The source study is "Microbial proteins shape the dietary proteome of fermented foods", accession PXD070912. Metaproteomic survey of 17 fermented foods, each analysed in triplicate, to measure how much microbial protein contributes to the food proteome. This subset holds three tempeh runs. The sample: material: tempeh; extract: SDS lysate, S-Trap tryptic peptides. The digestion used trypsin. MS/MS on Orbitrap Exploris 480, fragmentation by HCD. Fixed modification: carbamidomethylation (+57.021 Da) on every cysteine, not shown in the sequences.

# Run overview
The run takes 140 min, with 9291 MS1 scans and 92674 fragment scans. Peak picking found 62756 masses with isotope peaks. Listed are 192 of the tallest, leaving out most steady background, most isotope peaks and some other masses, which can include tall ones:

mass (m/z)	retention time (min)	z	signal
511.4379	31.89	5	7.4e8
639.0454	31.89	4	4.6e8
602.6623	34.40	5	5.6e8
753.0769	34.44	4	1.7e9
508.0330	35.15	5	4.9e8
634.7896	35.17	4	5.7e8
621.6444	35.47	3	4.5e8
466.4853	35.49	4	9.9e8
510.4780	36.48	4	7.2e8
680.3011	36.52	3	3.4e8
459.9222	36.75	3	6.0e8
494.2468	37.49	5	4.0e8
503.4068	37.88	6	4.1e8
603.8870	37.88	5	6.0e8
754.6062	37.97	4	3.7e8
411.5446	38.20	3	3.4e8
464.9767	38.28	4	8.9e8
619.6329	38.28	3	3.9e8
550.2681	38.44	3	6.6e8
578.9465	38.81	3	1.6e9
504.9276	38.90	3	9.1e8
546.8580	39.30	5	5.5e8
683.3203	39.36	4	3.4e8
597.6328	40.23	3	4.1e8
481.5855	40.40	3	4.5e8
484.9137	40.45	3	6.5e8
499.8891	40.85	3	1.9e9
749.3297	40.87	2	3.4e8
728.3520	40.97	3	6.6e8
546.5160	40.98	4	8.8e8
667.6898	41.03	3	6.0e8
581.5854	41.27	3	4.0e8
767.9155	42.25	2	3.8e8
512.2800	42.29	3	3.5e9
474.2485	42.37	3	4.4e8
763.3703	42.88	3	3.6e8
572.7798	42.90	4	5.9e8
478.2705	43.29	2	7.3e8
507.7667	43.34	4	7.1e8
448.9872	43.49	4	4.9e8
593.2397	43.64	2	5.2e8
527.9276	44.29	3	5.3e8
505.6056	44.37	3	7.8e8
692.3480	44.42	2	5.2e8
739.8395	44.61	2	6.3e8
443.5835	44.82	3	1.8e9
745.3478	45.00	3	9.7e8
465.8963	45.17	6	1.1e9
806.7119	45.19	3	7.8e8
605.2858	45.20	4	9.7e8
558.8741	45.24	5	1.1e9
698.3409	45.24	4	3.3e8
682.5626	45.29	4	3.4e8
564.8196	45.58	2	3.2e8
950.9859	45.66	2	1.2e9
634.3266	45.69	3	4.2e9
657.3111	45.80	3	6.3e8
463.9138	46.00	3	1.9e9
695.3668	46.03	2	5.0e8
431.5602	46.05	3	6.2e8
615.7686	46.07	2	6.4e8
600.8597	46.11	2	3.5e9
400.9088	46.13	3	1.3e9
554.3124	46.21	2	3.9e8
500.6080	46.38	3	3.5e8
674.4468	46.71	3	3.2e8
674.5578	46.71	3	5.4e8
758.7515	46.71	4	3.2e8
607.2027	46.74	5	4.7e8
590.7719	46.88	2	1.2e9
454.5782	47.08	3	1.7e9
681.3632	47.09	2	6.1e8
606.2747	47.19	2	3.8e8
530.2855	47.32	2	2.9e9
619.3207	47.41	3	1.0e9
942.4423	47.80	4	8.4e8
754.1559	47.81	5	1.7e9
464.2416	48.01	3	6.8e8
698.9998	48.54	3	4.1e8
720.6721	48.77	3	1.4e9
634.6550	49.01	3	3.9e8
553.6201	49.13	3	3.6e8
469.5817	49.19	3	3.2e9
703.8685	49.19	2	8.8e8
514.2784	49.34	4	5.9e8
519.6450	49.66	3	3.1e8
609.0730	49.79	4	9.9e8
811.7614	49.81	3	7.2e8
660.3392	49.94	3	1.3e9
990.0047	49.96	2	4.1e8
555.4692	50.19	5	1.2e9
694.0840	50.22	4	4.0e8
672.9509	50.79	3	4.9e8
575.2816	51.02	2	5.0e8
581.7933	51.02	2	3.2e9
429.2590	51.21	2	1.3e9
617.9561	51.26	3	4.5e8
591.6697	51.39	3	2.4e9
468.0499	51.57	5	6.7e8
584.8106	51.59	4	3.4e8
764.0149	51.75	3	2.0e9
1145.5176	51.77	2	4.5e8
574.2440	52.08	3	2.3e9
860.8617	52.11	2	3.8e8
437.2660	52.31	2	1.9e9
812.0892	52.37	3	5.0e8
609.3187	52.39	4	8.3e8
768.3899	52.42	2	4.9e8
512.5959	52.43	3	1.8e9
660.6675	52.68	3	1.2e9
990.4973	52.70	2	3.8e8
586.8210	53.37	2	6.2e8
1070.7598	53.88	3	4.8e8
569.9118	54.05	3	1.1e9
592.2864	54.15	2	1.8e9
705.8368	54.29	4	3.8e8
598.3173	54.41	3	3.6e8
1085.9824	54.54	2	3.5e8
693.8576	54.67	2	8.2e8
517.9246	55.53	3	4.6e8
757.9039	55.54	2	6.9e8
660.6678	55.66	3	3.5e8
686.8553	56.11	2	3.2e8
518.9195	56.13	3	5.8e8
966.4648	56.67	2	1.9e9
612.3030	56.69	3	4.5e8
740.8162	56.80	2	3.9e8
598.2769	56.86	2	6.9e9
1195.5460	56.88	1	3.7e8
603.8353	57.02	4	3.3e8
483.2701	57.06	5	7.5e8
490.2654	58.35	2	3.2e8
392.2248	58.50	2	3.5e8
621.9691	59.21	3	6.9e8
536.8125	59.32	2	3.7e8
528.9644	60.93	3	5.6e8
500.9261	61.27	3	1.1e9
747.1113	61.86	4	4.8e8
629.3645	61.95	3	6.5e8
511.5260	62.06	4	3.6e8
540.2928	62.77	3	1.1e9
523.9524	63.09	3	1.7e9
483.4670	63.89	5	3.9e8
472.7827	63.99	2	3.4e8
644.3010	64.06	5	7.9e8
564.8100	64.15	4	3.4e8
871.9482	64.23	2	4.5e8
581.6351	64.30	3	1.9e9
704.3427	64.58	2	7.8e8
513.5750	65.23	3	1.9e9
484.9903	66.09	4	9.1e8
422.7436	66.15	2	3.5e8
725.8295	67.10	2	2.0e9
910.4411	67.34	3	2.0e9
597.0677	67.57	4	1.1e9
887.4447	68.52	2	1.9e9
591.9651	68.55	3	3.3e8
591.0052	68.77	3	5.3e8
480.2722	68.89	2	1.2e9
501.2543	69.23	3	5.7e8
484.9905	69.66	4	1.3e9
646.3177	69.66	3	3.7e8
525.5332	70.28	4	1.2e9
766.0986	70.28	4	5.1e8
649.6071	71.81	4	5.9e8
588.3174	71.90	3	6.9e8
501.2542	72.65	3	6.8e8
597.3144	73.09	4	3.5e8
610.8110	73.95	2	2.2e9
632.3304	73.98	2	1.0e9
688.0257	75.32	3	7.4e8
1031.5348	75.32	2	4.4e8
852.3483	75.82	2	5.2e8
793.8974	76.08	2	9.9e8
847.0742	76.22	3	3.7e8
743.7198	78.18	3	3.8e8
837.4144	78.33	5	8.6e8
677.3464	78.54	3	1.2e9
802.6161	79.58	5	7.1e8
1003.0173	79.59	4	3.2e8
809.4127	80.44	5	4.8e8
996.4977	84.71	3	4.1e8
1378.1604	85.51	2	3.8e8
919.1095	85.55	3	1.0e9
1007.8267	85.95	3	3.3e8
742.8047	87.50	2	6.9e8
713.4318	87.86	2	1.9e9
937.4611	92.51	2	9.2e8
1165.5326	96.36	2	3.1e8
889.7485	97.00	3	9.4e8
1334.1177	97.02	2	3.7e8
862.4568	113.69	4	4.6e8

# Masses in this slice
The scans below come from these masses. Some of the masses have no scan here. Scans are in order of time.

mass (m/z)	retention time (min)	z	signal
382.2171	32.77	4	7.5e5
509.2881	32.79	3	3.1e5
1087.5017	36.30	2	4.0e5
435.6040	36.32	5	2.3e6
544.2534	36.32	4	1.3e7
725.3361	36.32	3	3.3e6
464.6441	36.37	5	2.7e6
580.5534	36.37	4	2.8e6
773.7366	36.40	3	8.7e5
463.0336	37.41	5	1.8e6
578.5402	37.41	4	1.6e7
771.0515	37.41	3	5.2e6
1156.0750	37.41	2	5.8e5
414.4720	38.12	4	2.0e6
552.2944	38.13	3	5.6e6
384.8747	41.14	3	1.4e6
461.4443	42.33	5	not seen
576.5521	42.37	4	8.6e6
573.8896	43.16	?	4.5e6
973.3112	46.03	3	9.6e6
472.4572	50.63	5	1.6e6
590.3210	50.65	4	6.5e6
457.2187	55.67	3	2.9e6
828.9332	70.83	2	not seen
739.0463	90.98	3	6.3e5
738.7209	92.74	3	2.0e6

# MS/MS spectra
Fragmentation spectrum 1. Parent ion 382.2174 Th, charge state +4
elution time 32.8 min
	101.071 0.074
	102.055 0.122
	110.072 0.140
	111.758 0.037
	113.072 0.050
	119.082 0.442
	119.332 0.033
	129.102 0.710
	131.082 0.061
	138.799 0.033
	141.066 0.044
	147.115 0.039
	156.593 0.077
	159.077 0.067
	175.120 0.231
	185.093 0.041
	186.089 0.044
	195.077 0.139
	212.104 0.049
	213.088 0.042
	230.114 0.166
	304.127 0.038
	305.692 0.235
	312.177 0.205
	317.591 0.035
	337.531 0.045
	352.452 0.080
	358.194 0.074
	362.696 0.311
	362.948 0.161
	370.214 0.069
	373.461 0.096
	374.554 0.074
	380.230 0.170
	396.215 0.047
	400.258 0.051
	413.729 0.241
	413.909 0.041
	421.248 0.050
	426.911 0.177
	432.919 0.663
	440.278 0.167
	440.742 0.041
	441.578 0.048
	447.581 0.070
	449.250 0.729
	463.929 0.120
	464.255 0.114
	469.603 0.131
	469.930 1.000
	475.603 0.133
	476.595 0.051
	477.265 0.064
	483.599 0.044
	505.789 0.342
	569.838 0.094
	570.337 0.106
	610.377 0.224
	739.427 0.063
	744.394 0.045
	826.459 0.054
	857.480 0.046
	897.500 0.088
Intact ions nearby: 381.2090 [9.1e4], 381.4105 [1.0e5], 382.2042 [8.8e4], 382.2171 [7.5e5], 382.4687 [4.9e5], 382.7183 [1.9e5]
Interpretation: TQGTKIASEGLKHR
Match confidence: 0.99
Also possible: none found
Explained peaks:
mz,ion
101.071,imm Q
102.055,imm E
110.072,imm H
131.082,internal GT-CO
141.066,internal GT-H2O
156.593,y2 2+
159.077,internal GT
175.120,y1
186.089,internal QG
212.104,b2-H2O
213.088,b2-NH3
230.114,b2
305.692,y5 2+
312.177,y2
337.531,y9 3+
370.214,y6 2+
380.230,y10 3+
400.258,internal GTKI
413.729,y7 2+
413.909,y11 3+
432.919,y12 3+
440.278,y3
440.742,y8-NH3 2+
449.250,y8 2+
475.603,y13 3+
505.789,y9 2+
569.838,y10 2+
570.337,y10 2+ 13C
610.377,y5
739.427,y6
826.459,y7
897.500,y8

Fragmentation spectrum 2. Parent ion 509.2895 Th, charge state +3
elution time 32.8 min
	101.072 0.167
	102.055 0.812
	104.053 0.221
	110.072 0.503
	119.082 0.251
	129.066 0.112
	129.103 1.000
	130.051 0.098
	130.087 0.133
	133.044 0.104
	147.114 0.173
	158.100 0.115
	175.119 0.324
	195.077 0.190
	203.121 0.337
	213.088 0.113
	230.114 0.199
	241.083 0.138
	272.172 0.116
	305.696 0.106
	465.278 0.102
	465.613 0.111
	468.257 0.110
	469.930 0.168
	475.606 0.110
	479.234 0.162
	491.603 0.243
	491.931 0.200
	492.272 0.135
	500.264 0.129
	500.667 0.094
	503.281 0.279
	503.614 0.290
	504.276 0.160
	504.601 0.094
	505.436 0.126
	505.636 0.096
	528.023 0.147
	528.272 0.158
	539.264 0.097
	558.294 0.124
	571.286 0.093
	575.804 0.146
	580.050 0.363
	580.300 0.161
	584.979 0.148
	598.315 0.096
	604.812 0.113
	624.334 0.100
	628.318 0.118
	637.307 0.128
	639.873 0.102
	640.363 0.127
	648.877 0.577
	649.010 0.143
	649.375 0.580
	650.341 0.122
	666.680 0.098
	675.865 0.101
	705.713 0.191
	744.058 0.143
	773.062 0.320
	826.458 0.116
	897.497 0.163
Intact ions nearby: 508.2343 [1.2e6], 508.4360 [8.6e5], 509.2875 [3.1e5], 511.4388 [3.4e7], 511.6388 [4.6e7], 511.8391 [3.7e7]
The same neutral mass as scan 1, at another charge and at about the same time. Recurring here: scan 1's b2, y1, y5 2+, y7, y8 and y13 3+.
Interpretation: TQGTKIASEGLKHR
Match confidence: 0.90
Also possible: none found
Explained peaks:
mz,ion
101.072,imm Q
102.055,imm E
110.072,imm H
175.119,y1
213.088,b2-NH3
230.114,b2
305.696,y5 2+
475.606,y13 3+
503.281,precursor-H2O 3+
503.614,precursor-NH3 3+
639.873,y12-H2O 2+
640.363,y12-NH3 2+
648.877,y12 2+
649.375,y12 2+ 13C
826.458,y7
897.497,y8

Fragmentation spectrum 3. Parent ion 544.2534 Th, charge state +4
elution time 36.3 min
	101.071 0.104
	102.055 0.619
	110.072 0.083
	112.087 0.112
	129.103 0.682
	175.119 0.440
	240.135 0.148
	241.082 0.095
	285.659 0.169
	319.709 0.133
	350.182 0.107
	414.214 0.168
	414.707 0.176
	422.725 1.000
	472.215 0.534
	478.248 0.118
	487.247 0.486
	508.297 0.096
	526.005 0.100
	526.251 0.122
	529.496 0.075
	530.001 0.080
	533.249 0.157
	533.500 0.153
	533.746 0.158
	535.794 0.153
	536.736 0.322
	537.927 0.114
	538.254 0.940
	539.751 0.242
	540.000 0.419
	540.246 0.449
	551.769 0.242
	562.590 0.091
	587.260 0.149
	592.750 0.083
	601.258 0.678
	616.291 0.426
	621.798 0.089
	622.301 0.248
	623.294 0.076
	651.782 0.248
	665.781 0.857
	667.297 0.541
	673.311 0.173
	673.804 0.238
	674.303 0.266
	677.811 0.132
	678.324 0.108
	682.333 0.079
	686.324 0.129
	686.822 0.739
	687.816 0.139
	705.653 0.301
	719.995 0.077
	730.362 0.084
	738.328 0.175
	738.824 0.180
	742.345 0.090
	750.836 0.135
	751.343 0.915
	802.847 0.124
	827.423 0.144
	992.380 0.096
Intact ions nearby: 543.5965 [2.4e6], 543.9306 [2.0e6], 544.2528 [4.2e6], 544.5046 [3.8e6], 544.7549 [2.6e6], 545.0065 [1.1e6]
Interpretation: RRQEEEDEEEPTRWER
Match confidence: 0.99
Also possible: none found
Explained peaks:
mz,ion
101.071,imm Q
102.055,imm E
112.087,imm R-NH3
175.119,y1
285.659,b4 2+
350.182,b5 2+
414.214,y6-NH3 2+
414.707,b6 2+
422.725,y6 2+
472.215,b7 2+
487.247,y7 2+
536.736,b8 2+
539.751,precursor-H2O 4+
540.000,precursor-NH3 4+
540.246,precursor-NH3 4+ 13C
551.769,y8 2+
592.750,b9-NH3 2+
601.258,b9 2+
616.291,y9 2+
665.781,b10 2+
667.297,b15 3+
673.804,y10 2+
674.303,y10 2+ 13C
682.333,b5-NH3
730.362,y5-NH3
738.328,y11 2+
738.824,y11 2+ 13C
802.847,y12 2+
827.423,y6-NH3

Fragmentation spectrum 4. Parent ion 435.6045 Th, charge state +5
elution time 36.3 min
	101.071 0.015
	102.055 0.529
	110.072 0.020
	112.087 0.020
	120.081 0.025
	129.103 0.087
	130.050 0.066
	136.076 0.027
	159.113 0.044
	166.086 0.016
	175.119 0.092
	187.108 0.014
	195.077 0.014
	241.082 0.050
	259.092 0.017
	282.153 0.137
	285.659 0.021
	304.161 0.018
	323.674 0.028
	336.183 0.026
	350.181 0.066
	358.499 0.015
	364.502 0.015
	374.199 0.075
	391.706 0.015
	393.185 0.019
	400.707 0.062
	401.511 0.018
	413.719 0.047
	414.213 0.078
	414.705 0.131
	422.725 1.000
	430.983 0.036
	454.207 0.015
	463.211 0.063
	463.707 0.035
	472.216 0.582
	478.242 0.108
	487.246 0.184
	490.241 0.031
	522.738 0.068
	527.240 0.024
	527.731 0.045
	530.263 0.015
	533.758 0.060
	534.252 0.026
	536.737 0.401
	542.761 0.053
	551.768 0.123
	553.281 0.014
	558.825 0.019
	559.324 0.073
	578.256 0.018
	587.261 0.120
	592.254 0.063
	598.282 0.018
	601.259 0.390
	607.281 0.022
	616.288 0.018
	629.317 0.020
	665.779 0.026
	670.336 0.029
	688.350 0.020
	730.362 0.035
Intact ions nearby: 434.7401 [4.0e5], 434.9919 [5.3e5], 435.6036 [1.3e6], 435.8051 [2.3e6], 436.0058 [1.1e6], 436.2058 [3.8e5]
The same neutral mass as scan 3, in a different charge state and at about the same time. Shared peaks include that scan's b8 2+, b9 2+, b10 2+, y1, y6 2+, y7 2+, y8 2+ and y9 2+.
Interpretation: RRQEEEDEEEPTRWER
Match confidence: 0.99
Also possible: none found
Explained peaks:
mz,ion
101.071,imm Q
102.055,imm E
112.087,imm R-NH3
175.119,y1
241.082,internal EE-H2O
259.092,internal EE
282.153,y6 3+
285.659,b4 2+
304.161,y2
323.674,y4 2+
350.181,b5 2+
374.199,y5 2+
413.719,y6-H2O 2+
414.213,y6-NH3 2+
414.705,b6 2+
422.725,y6 2+
463.211,b7-H2O 2+
463.707,b7-NH3 2+
472.216,b7 2+
478.242,y7-H2O 2+
487.246,y7 2+
490.241,y3
527.731,b8-H2O 2+
536.737,b8 2+
542.761,y8-H2O 2+
551.768,y8 2+
553.281,b4-NH3
592.254,b9-H2O 2+
601.259,b9 2+
607.281,y9-H2O 2+
616.288,y9 2+
629.317,y4-NH3
665.779,b10 2+
670.336,internal PTRWE
730.362,y5-NH3

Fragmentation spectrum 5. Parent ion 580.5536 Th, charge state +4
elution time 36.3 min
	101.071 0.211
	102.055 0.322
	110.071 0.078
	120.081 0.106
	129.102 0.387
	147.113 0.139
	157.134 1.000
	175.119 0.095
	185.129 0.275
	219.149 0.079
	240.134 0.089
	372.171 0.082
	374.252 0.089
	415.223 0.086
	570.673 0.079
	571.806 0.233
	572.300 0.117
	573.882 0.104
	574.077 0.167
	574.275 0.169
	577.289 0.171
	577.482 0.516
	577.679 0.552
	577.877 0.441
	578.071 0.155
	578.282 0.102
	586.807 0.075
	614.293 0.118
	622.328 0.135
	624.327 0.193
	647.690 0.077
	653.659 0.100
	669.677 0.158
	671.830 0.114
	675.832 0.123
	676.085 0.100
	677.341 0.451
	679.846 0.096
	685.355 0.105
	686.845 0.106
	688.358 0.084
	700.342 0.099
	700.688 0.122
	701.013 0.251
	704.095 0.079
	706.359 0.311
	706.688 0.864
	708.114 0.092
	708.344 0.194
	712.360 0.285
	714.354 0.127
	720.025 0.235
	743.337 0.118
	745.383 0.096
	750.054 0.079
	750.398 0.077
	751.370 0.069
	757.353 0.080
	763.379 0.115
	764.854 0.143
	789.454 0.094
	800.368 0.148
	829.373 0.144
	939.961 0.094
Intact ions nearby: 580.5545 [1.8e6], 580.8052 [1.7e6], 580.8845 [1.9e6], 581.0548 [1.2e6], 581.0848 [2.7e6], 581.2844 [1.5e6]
Interpretation: ALQKIM[Oxidation]ENQSEELEEKQKK
Match confidence: 0.99
Also possible: none found
Explained peaks:
mz,ion
101.071,imm Q
102.055,imm E
129.102,y1-H2O
147.113,y1
157.134,a2
185.129,b2
571.806,y9-H2O 2+
572.300,y9-NH3 2+
624.327,y10 2+
669.677,y16 3+
679.846,y11-NH3 2+
688.358,y11 2+
712.360,y17 3+
745.383,y12 2+
750.054,y18 3+
789.454,y6
939.961,y15 2+

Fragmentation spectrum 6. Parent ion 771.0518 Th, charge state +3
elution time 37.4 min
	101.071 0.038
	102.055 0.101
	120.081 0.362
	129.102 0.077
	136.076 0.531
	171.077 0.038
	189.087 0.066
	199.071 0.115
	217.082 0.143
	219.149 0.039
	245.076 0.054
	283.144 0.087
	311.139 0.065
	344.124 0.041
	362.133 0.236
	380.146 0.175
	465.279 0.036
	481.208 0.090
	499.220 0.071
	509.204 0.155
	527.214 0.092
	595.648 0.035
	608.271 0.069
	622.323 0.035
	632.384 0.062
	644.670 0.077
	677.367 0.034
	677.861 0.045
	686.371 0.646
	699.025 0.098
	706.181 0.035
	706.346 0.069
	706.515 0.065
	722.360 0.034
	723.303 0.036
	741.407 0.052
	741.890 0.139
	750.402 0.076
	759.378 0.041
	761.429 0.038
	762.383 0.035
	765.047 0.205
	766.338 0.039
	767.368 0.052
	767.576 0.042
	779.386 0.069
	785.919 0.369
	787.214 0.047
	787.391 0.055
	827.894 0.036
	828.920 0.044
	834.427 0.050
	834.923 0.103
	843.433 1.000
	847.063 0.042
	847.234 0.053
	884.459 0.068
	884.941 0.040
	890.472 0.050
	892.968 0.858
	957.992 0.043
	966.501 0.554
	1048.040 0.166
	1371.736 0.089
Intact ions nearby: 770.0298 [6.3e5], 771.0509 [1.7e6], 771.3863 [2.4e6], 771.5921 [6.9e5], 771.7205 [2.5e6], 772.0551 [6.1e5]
Interpretation: ESYFVDAQPQQKEEGSKGRK
Match confidence: 0.99
Also possible: none found
Explained peaks:
mz,ion
101.071,imm Q
102.055,a1
120.081,imm F
129.102,y1-H2O
136.076,imm Y
189.087,a2
199.071,b2-H2O
217.082,b2
283.144,internal YF-CO
311.139,internal YF
362.133,b3-H2O
380.146,b3
499.220,a4
509.204,b4-H2O
527.214,b4
608.271,b5-H2O
632.384,y6
644.670,y17 3+
677.367,y12-H2O 2+
677.861,y12-NH3 2+
686.371,y12 2+
699.025,y18 3+
723.303,b6-H2O
741.890,y13-NH3 2+
750.402,y13 2+
761.429,y7
765.047,precursor-H2O 3+
785.919,y14 2+
834.427,y15-H2O 2+
834.923,y15-NH3 2+
843.433,y15 2+
884.459,y16-NH3 2+
890.472,y8
892.968,y16 2+
957.992,y17-NH3 2+
966.501,y17 2+
1048.040,y18 2+
1371.736,y12

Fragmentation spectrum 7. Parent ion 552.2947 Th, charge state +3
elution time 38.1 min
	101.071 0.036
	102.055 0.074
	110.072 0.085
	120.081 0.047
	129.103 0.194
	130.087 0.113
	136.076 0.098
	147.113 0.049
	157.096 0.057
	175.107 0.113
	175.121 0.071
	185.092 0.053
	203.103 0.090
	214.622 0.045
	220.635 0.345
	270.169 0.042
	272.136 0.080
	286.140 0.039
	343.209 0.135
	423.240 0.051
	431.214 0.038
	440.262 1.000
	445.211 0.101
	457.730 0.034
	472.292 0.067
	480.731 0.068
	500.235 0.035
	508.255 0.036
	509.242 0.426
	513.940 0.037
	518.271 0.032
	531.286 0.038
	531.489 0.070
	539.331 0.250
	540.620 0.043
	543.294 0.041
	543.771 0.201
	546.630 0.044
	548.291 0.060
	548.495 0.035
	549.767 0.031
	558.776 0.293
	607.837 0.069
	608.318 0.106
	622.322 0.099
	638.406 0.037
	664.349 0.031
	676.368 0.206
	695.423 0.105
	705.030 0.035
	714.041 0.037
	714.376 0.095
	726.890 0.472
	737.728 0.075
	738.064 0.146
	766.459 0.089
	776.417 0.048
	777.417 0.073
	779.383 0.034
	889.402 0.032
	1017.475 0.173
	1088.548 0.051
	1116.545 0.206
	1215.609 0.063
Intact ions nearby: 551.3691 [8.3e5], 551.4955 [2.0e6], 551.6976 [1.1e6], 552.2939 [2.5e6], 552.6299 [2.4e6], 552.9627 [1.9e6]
Interpretation: TTTHRYEAGVVPPAR
Match confidence: 0.99
Also possible: none found
Explained peaks:
mz,ion
102.055,imm E
110.072,imm H
129.103,internal GV-CO
136.076,imm Y
157.096,internal GV
175.107,a2
175.121,y1
185.092,b2-H2O
203.103,b2
220.635,y4 2+
270.169,y5 2+
286.140,b3-H2O
343.209,y3
423.240,y4-NH3
440.262,y4
445.211,b7 2+
480.731,b8 2+
500.235,b9-H2O 2+
509.242,b9 2+
539.331,y5
549.767,b10-H2O 2+
558.776,b10 2+
607.837,y11 2+
638.406,y6
676.368,y12 2+
695.423,y7
726.890,y13 2+
766.459,y8
777.417,y14 2+
1017.475,b9
1088.548,a10
1116.545,b10
1215.609,b11

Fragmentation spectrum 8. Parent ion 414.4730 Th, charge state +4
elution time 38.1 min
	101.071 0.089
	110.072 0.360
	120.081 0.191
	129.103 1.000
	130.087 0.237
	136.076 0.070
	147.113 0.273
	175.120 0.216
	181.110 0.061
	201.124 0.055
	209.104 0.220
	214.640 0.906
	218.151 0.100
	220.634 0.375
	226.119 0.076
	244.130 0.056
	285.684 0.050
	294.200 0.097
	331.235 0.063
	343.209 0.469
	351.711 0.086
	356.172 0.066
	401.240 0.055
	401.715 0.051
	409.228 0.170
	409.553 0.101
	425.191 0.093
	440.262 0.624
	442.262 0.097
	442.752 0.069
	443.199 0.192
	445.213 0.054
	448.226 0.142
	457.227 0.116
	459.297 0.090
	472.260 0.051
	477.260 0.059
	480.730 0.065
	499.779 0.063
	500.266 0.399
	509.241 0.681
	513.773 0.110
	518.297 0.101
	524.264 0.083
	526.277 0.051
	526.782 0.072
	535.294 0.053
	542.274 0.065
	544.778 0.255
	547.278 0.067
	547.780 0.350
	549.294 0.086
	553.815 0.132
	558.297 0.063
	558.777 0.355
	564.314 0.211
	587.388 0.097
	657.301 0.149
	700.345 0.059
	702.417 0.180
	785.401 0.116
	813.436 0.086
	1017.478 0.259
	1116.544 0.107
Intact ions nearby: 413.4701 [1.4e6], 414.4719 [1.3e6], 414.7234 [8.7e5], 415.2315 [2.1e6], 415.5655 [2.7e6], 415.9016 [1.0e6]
Same neutral mass as scan 7, in a different charge state and at about the same time. Recurring here: that scan's b9, b9 2+, b10, b10 2+, y1, y3, y4 and y4 2+.
Interpretation: TTTHRYEAGVVPPAR
Match confidence: 0.99
Also possible: none found
Explained peaks:
mz,ion
110.072,imm H
136.076,imm Y
175.120,y1
220.634,y4 2+
343.209,y3
440.262,y4
445.213,b7 2+
457.227,internal HRY
480.730,b8 2+
509.241,b9 2+
558.777,b10 2+
1017.478,b9
1116.544,b10

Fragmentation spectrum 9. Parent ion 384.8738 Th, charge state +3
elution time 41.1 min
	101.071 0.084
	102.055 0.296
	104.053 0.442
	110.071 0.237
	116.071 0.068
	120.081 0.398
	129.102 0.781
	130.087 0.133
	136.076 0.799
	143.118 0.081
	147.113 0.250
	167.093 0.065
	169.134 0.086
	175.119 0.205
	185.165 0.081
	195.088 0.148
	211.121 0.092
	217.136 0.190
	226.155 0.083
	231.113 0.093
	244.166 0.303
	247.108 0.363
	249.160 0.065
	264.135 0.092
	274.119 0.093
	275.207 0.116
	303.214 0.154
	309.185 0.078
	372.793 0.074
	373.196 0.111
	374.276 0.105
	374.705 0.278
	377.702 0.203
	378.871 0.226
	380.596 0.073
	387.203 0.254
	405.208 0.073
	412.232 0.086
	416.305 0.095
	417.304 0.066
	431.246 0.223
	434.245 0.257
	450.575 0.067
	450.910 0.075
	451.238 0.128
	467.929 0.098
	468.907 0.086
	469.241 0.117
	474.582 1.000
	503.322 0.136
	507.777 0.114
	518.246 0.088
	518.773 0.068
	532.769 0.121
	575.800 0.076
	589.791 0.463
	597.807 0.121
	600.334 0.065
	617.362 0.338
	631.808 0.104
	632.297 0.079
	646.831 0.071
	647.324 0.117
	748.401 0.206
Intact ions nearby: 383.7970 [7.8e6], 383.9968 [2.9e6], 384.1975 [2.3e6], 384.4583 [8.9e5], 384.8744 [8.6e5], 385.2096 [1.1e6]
Interpretation: QYLMNEVKK
Match confidence: 0.99
Also possible: none found
Explained peaks:
mz,ion
101.071,a1
102.055,imm E
104.053,imm M
129.102,y1-H2O
130.087,y1-NH3
136.076,imm Y
147.113,y1
264.135,a2
274.119,b2-H2O
275.207,y2
309.185,y5 2+
374.276,y3
374.705,y6 2+
378.871,precursor-H2O 3+
387.203,b3-H2O
405.208,b3
431.246,y7 2+
503.322,y4
518.246,b4-H2O
600.334,y5-NH3
617.362,y5
748.401,y6

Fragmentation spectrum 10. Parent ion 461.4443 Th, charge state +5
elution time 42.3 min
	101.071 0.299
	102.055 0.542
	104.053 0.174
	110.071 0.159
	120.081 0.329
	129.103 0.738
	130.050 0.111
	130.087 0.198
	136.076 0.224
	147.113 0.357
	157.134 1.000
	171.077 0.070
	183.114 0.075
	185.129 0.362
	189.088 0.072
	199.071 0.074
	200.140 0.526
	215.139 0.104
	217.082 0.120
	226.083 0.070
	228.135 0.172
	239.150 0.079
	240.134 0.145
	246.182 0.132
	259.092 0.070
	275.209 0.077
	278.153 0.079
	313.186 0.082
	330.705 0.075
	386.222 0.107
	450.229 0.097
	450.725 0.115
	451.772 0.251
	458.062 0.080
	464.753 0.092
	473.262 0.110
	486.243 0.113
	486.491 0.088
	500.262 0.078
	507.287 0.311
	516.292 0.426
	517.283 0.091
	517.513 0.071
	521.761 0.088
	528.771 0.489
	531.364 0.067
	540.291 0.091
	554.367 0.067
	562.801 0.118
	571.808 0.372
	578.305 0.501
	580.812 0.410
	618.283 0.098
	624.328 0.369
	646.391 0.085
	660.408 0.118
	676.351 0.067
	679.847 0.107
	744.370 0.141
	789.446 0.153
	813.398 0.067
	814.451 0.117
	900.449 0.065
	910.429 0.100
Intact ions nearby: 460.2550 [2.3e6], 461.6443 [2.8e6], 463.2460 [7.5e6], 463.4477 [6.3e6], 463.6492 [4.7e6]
Against scan 5, the neutral mass is about 16.00 Da lighter. Shared peaks include scan 5's b2, y1, y6 and y10 2+.
Interpretation: ALQKIMENQSEELEEKQKK
Match confidence: 0.99
Also possible: none found
Explained peaks:
mz,ion
101.071,imm Q
102.055,imm E
104.053,imm M
129.103,y1-H2O
130.087,y1-NH3
147.113,y1
157.134,a2
185.129,b2
189.088,internal SE-CO
199.071,internal SE-H2O
217.082,internal SE
259.092,internal EE
275.209,y2
313.186,b3
330.705,y5 2+
386.222,y6-H2O 2+
451.772,y7 2+
464.753,b8 2+
507.287,y8-H2O 2+
516.292,y8 2+
528.771,b9 2+
531.364,y4
554.367,b5
571.808,y9-H2O 2+
580.812,y9 2+
624.328,y10 2+
660.408,y5
679.847,y11-NH3 2+
789.446,y6
813.398,b14-H2O 2+
814.451,b7

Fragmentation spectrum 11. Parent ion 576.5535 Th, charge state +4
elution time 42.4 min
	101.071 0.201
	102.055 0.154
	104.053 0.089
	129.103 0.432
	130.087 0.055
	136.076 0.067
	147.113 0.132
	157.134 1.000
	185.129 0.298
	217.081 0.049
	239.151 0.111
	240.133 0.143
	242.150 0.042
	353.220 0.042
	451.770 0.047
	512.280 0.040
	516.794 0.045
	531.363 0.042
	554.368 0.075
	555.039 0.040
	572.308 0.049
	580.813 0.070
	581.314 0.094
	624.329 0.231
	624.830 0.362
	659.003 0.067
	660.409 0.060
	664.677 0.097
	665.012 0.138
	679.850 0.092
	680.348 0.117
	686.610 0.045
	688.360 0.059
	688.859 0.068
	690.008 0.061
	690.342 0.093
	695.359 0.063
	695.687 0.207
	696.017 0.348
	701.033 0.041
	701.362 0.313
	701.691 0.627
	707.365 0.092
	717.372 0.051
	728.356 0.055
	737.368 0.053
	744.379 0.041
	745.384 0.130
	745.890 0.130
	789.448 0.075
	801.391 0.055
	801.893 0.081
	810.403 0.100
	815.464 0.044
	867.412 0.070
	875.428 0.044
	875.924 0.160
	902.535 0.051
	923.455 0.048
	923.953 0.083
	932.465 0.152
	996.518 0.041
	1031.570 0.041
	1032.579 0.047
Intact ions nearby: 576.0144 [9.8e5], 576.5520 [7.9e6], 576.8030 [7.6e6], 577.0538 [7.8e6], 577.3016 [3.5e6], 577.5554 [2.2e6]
Same neutral mass as scan 10, in a different charge state and at about the same time. The peaks in common include that scan's b5, y1, y4, y5, y6, y7 2+, y9 2+ and y10 2+.
Interpretation: ALQKIMENQSEELEEKQKK
Match confidence: 0.99
Also possible: none found
Explained peaks:
mz,ion
101.071,imm Q
102.055,imm E
104.053,imm M
129.103,y1-H2O
130.087,y1-NH3
147.113,y1
157.134,a2
185.129,b2
451.770,y7 2+
531.363,y4
554.368,b5
580.813,y9 2+
581.314,y9 2+ 13C
624.329,y10 2+
660.409,y5
679.850,y11-NH3 2+
680.348,y11-NH3 2+ 13C
688.360,y11 2+
688.859,y11 2+ 13C
745.384,y12 2+
745.890,y12 2+ 13C
789.448,y6
801.391,y13-NH3 2+
801.893,y13-NH3 2+ 13C
875.428,y14 2+
902.535,y7
923.455,y15-NH3 2+
923.953,y15-NH3 2+ 13C
1031.570,y8
1032.579,y8 13C

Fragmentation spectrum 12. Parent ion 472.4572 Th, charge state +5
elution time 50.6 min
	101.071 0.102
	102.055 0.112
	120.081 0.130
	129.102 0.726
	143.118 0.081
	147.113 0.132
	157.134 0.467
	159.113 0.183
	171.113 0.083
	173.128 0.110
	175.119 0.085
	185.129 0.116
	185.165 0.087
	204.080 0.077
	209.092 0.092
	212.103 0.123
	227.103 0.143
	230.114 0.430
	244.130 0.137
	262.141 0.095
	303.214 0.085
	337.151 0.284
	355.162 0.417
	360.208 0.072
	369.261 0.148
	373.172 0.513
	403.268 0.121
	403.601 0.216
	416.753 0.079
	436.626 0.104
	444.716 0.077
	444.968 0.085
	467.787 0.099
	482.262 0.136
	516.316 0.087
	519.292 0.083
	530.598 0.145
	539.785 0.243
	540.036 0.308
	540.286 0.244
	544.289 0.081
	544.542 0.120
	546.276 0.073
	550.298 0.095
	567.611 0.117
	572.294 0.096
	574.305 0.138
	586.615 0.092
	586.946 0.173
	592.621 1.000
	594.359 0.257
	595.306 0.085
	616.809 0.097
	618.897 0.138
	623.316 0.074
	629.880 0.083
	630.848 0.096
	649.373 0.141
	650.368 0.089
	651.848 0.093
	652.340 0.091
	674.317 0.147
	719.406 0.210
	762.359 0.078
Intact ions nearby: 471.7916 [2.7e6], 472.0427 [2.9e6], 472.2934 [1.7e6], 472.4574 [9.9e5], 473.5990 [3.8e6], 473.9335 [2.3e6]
Interpretation: AIEGKDSAVGKLGELKESAADAAK
Match confidence: 0.90
Also possible: none found
Explained peaks:
mz,ion
102.055,imm E
129.102,y1-H2O
147.113,y1
157.134,a2
185.129,b2
373.172,y8-NH3 2+
482.262,b5-NH3
595.306,y12 2+
651.848,y13 2+
652.340,b20 3+
762.359,y8

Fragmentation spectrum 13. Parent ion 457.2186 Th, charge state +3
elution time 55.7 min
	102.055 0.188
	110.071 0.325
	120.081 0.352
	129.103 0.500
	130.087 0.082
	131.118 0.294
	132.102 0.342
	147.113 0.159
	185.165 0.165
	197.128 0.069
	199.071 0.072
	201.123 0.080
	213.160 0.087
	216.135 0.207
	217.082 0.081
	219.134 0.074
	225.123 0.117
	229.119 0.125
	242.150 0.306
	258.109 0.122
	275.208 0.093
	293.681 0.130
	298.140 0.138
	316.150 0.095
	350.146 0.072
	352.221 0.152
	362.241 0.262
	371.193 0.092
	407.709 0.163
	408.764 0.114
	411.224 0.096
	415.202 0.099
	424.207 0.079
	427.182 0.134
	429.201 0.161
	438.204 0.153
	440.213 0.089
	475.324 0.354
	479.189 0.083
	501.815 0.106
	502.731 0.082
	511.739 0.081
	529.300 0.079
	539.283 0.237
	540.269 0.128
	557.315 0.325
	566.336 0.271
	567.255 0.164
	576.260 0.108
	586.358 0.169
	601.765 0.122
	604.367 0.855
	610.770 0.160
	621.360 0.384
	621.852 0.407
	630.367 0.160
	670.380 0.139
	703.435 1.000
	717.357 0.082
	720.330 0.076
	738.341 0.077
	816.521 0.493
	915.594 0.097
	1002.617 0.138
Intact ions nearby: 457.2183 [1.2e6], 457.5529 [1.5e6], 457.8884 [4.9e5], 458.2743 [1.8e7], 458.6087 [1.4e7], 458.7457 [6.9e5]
Interpretation: ETHELGAHFESL
Match confidence: 0.90
Also possible: none found
Explained peaks:
mz,ion
102.055,a1
110.071,imm H
120.081,imm F
132.102,y1
201.123,y2-H2O
219.134,y2
242.150,internal LGA
350.146,b3-H2O
371.193,internal ELGA
429.201,b8-H2O 2+
438.204,b8 2+
479.189,b4-H2O
502.731,b9-H2O 2+
511.739,b9 2+
567.255,b10-H2O 2+
576.260,b10 2+
610.770,b11-H2O 2+
720.330,b7-H2O
738.341,b7

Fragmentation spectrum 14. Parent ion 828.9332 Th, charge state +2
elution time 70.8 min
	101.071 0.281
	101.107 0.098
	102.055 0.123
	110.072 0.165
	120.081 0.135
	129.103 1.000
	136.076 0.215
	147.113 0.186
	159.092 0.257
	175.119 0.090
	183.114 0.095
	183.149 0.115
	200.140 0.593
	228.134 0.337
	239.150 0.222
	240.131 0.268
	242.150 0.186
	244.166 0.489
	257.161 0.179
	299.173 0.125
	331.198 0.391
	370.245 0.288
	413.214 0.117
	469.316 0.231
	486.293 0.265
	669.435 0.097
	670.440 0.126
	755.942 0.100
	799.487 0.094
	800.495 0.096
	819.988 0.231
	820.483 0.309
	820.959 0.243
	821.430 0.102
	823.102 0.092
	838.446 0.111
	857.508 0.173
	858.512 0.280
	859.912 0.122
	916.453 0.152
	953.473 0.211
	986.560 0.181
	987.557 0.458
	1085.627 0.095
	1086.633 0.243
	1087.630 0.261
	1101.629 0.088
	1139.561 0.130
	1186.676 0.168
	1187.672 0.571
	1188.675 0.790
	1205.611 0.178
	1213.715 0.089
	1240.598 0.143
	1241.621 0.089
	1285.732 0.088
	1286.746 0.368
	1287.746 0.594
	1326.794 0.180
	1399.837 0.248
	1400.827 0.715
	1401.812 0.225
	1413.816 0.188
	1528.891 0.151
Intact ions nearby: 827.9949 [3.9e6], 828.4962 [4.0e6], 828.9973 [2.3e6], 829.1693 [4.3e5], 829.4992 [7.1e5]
Interpretation: no peptide assigned
Several fragments fit a peptide of similar m/z: KQIVTVEGGLSVISPK, charge 2, m/z 827.99; its peaks: y1 147.113, y2 244.166, b2 257.161, y3 331.198, b3 370.245, b4 469.316, y9 857.508, y11 1085.627, y13 1285.732

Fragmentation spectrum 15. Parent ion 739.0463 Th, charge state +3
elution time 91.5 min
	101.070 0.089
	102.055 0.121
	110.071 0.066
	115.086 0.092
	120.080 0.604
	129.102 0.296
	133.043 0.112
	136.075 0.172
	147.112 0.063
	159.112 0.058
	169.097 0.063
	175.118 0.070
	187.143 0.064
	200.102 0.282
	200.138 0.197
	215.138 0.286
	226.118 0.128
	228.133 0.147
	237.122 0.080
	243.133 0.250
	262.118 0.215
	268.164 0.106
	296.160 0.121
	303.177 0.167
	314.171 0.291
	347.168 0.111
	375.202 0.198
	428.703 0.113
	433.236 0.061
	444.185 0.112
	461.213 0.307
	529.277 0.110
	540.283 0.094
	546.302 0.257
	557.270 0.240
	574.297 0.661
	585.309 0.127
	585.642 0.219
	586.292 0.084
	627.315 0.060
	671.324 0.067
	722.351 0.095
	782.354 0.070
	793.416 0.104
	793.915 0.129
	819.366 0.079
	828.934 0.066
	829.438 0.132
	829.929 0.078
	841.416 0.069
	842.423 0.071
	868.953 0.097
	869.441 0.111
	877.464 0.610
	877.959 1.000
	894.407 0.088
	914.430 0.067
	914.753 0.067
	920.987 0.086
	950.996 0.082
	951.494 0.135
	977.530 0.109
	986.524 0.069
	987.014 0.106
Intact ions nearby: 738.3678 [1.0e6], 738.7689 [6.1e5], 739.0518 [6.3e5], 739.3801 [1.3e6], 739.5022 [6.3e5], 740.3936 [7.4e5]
Interpretation: ELAFPAGSAQDIENLIKN[Deamidated]QR
Match confidence: 0.80
Also possible: none of these 0.20
Explained peaks:
mz,ion
101.070,imm Q
102.055,a1
120.080,imm F
175.118,y1
215.138,a2
226.118,internal PAG
243.133,b2
296.160,b3-H2O
303.177,y2
314.171,b3
529.277,y4-NH3
540.283,b5-H2O
546.302,y4
793.915,y14 2+
829.438,y15 2+
868.953,y16-H2O 2+
869.441,y16-NH3 2+
877.959,y16 2+
951.494,y17 2+
987.014,y18 2+

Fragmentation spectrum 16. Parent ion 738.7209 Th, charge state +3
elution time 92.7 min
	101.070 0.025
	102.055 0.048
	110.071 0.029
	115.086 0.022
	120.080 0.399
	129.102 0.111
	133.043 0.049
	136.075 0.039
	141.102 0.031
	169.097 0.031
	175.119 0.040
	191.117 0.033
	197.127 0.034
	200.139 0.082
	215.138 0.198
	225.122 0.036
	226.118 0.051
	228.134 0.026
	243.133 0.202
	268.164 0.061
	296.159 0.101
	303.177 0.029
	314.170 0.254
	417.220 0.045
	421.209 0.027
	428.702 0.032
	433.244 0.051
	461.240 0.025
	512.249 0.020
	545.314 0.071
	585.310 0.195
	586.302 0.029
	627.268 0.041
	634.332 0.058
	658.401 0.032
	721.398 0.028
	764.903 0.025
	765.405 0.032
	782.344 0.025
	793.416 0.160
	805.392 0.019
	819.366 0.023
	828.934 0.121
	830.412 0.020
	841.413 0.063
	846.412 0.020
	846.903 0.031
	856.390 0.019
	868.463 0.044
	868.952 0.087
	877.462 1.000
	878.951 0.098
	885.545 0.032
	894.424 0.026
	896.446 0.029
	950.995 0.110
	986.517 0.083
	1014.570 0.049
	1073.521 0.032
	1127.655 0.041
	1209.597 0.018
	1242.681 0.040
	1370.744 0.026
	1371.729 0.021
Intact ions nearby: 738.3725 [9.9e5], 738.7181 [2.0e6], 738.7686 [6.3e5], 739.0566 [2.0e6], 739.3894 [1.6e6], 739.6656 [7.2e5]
Interpretation: ELAFPAGSAQDIENLIKNQR
Match confidence: 0.99
Also possible: none found
Explained peaks:
mz,ion
101.070,imm Q
102.055,a1
120.080,imm F
141.102,internal PA-CO
169.097,internal PA
175.119,y1
200.139,internal NL-CO
215.138,a2
225.122,b2-H2O
226.118,internal PAG
228.134,internal NL
243.133,b2
296.159,b3-H2O
303.177,y2
314.170,b3
417.220,y3
433.244,a4
461.240,b4
512.249,internal PAGSAQ
545.314,y4
634.332,y17 3+
658.401,y5
721.398,y12 2+
764.903,y13 2+
765.405,y13 2+ 13C
793.416,y14 2+
828.934,y15 2+
868.463,y16-H2O 2+
868.952,y16-NH3 2+
877.462,y16 2+
950.995,y17 2+
986.517,y18 2+
1014.570,y8
1127.655,y9
1242.681,y10
1370.744,y11

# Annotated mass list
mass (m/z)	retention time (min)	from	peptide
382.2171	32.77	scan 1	TQGTKIASEGLKHR
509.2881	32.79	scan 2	TQGTKIASEGLKHR
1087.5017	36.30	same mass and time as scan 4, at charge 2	RRQEEEDEEEPTRWER
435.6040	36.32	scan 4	RRQEEEDEEEPTRWER
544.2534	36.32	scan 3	RRQEEEDEEEPTRWER
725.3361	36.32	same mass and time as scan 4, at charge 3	RRQEEEDEEEPTRWER
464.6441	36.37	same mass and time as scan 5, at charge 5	ALQKIM[Oxidation]ENQSEELEEKQKK
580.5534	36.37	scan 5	ALQKIM[Oxidation]ENQSEELEEKQKK
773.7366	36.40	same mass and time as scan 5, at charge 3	ALQKIM[Oxidation]ENQSEELEEKQKK
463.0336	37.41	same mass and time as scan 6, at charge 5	ESYFVDAQPQQKEEGSKGRK
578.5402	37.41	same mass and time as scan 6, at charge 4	ESYFVDAQPQQKEEGSKGRK
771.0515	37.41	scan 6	ESYFVDAQPQQKEEGSKGRK
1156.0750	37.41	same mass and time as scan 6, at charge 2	ESYFVDAQPQQKEEGSKGRK
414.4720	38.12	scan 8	TTTHRYEAGVVPPAR
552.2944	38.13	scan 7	TTTHRYEAGVVPPAR
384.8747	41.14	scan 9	QYLMNEVKK
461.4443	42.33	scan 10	ALQKIMENQSEELEEKQKK
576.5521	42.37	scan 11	ALQKIMENQSEELEEKQKK
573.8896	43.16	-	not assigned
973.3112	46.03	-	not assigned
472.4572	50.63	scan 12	AIEGKDSAVGKLGELKESAADAAK
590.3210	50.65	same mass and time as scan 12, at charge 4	AIEGKDSAVGKLGELKESAADAAK
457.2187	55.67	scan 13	ETHELGAHFESL
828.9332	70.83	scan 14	not assigned
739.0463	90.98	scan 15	ELAFPAGSAQDIENLIKN[Deamidated]QR (uncertain)
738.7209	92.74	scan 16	ELAFPAGSAQDIENLIKNQR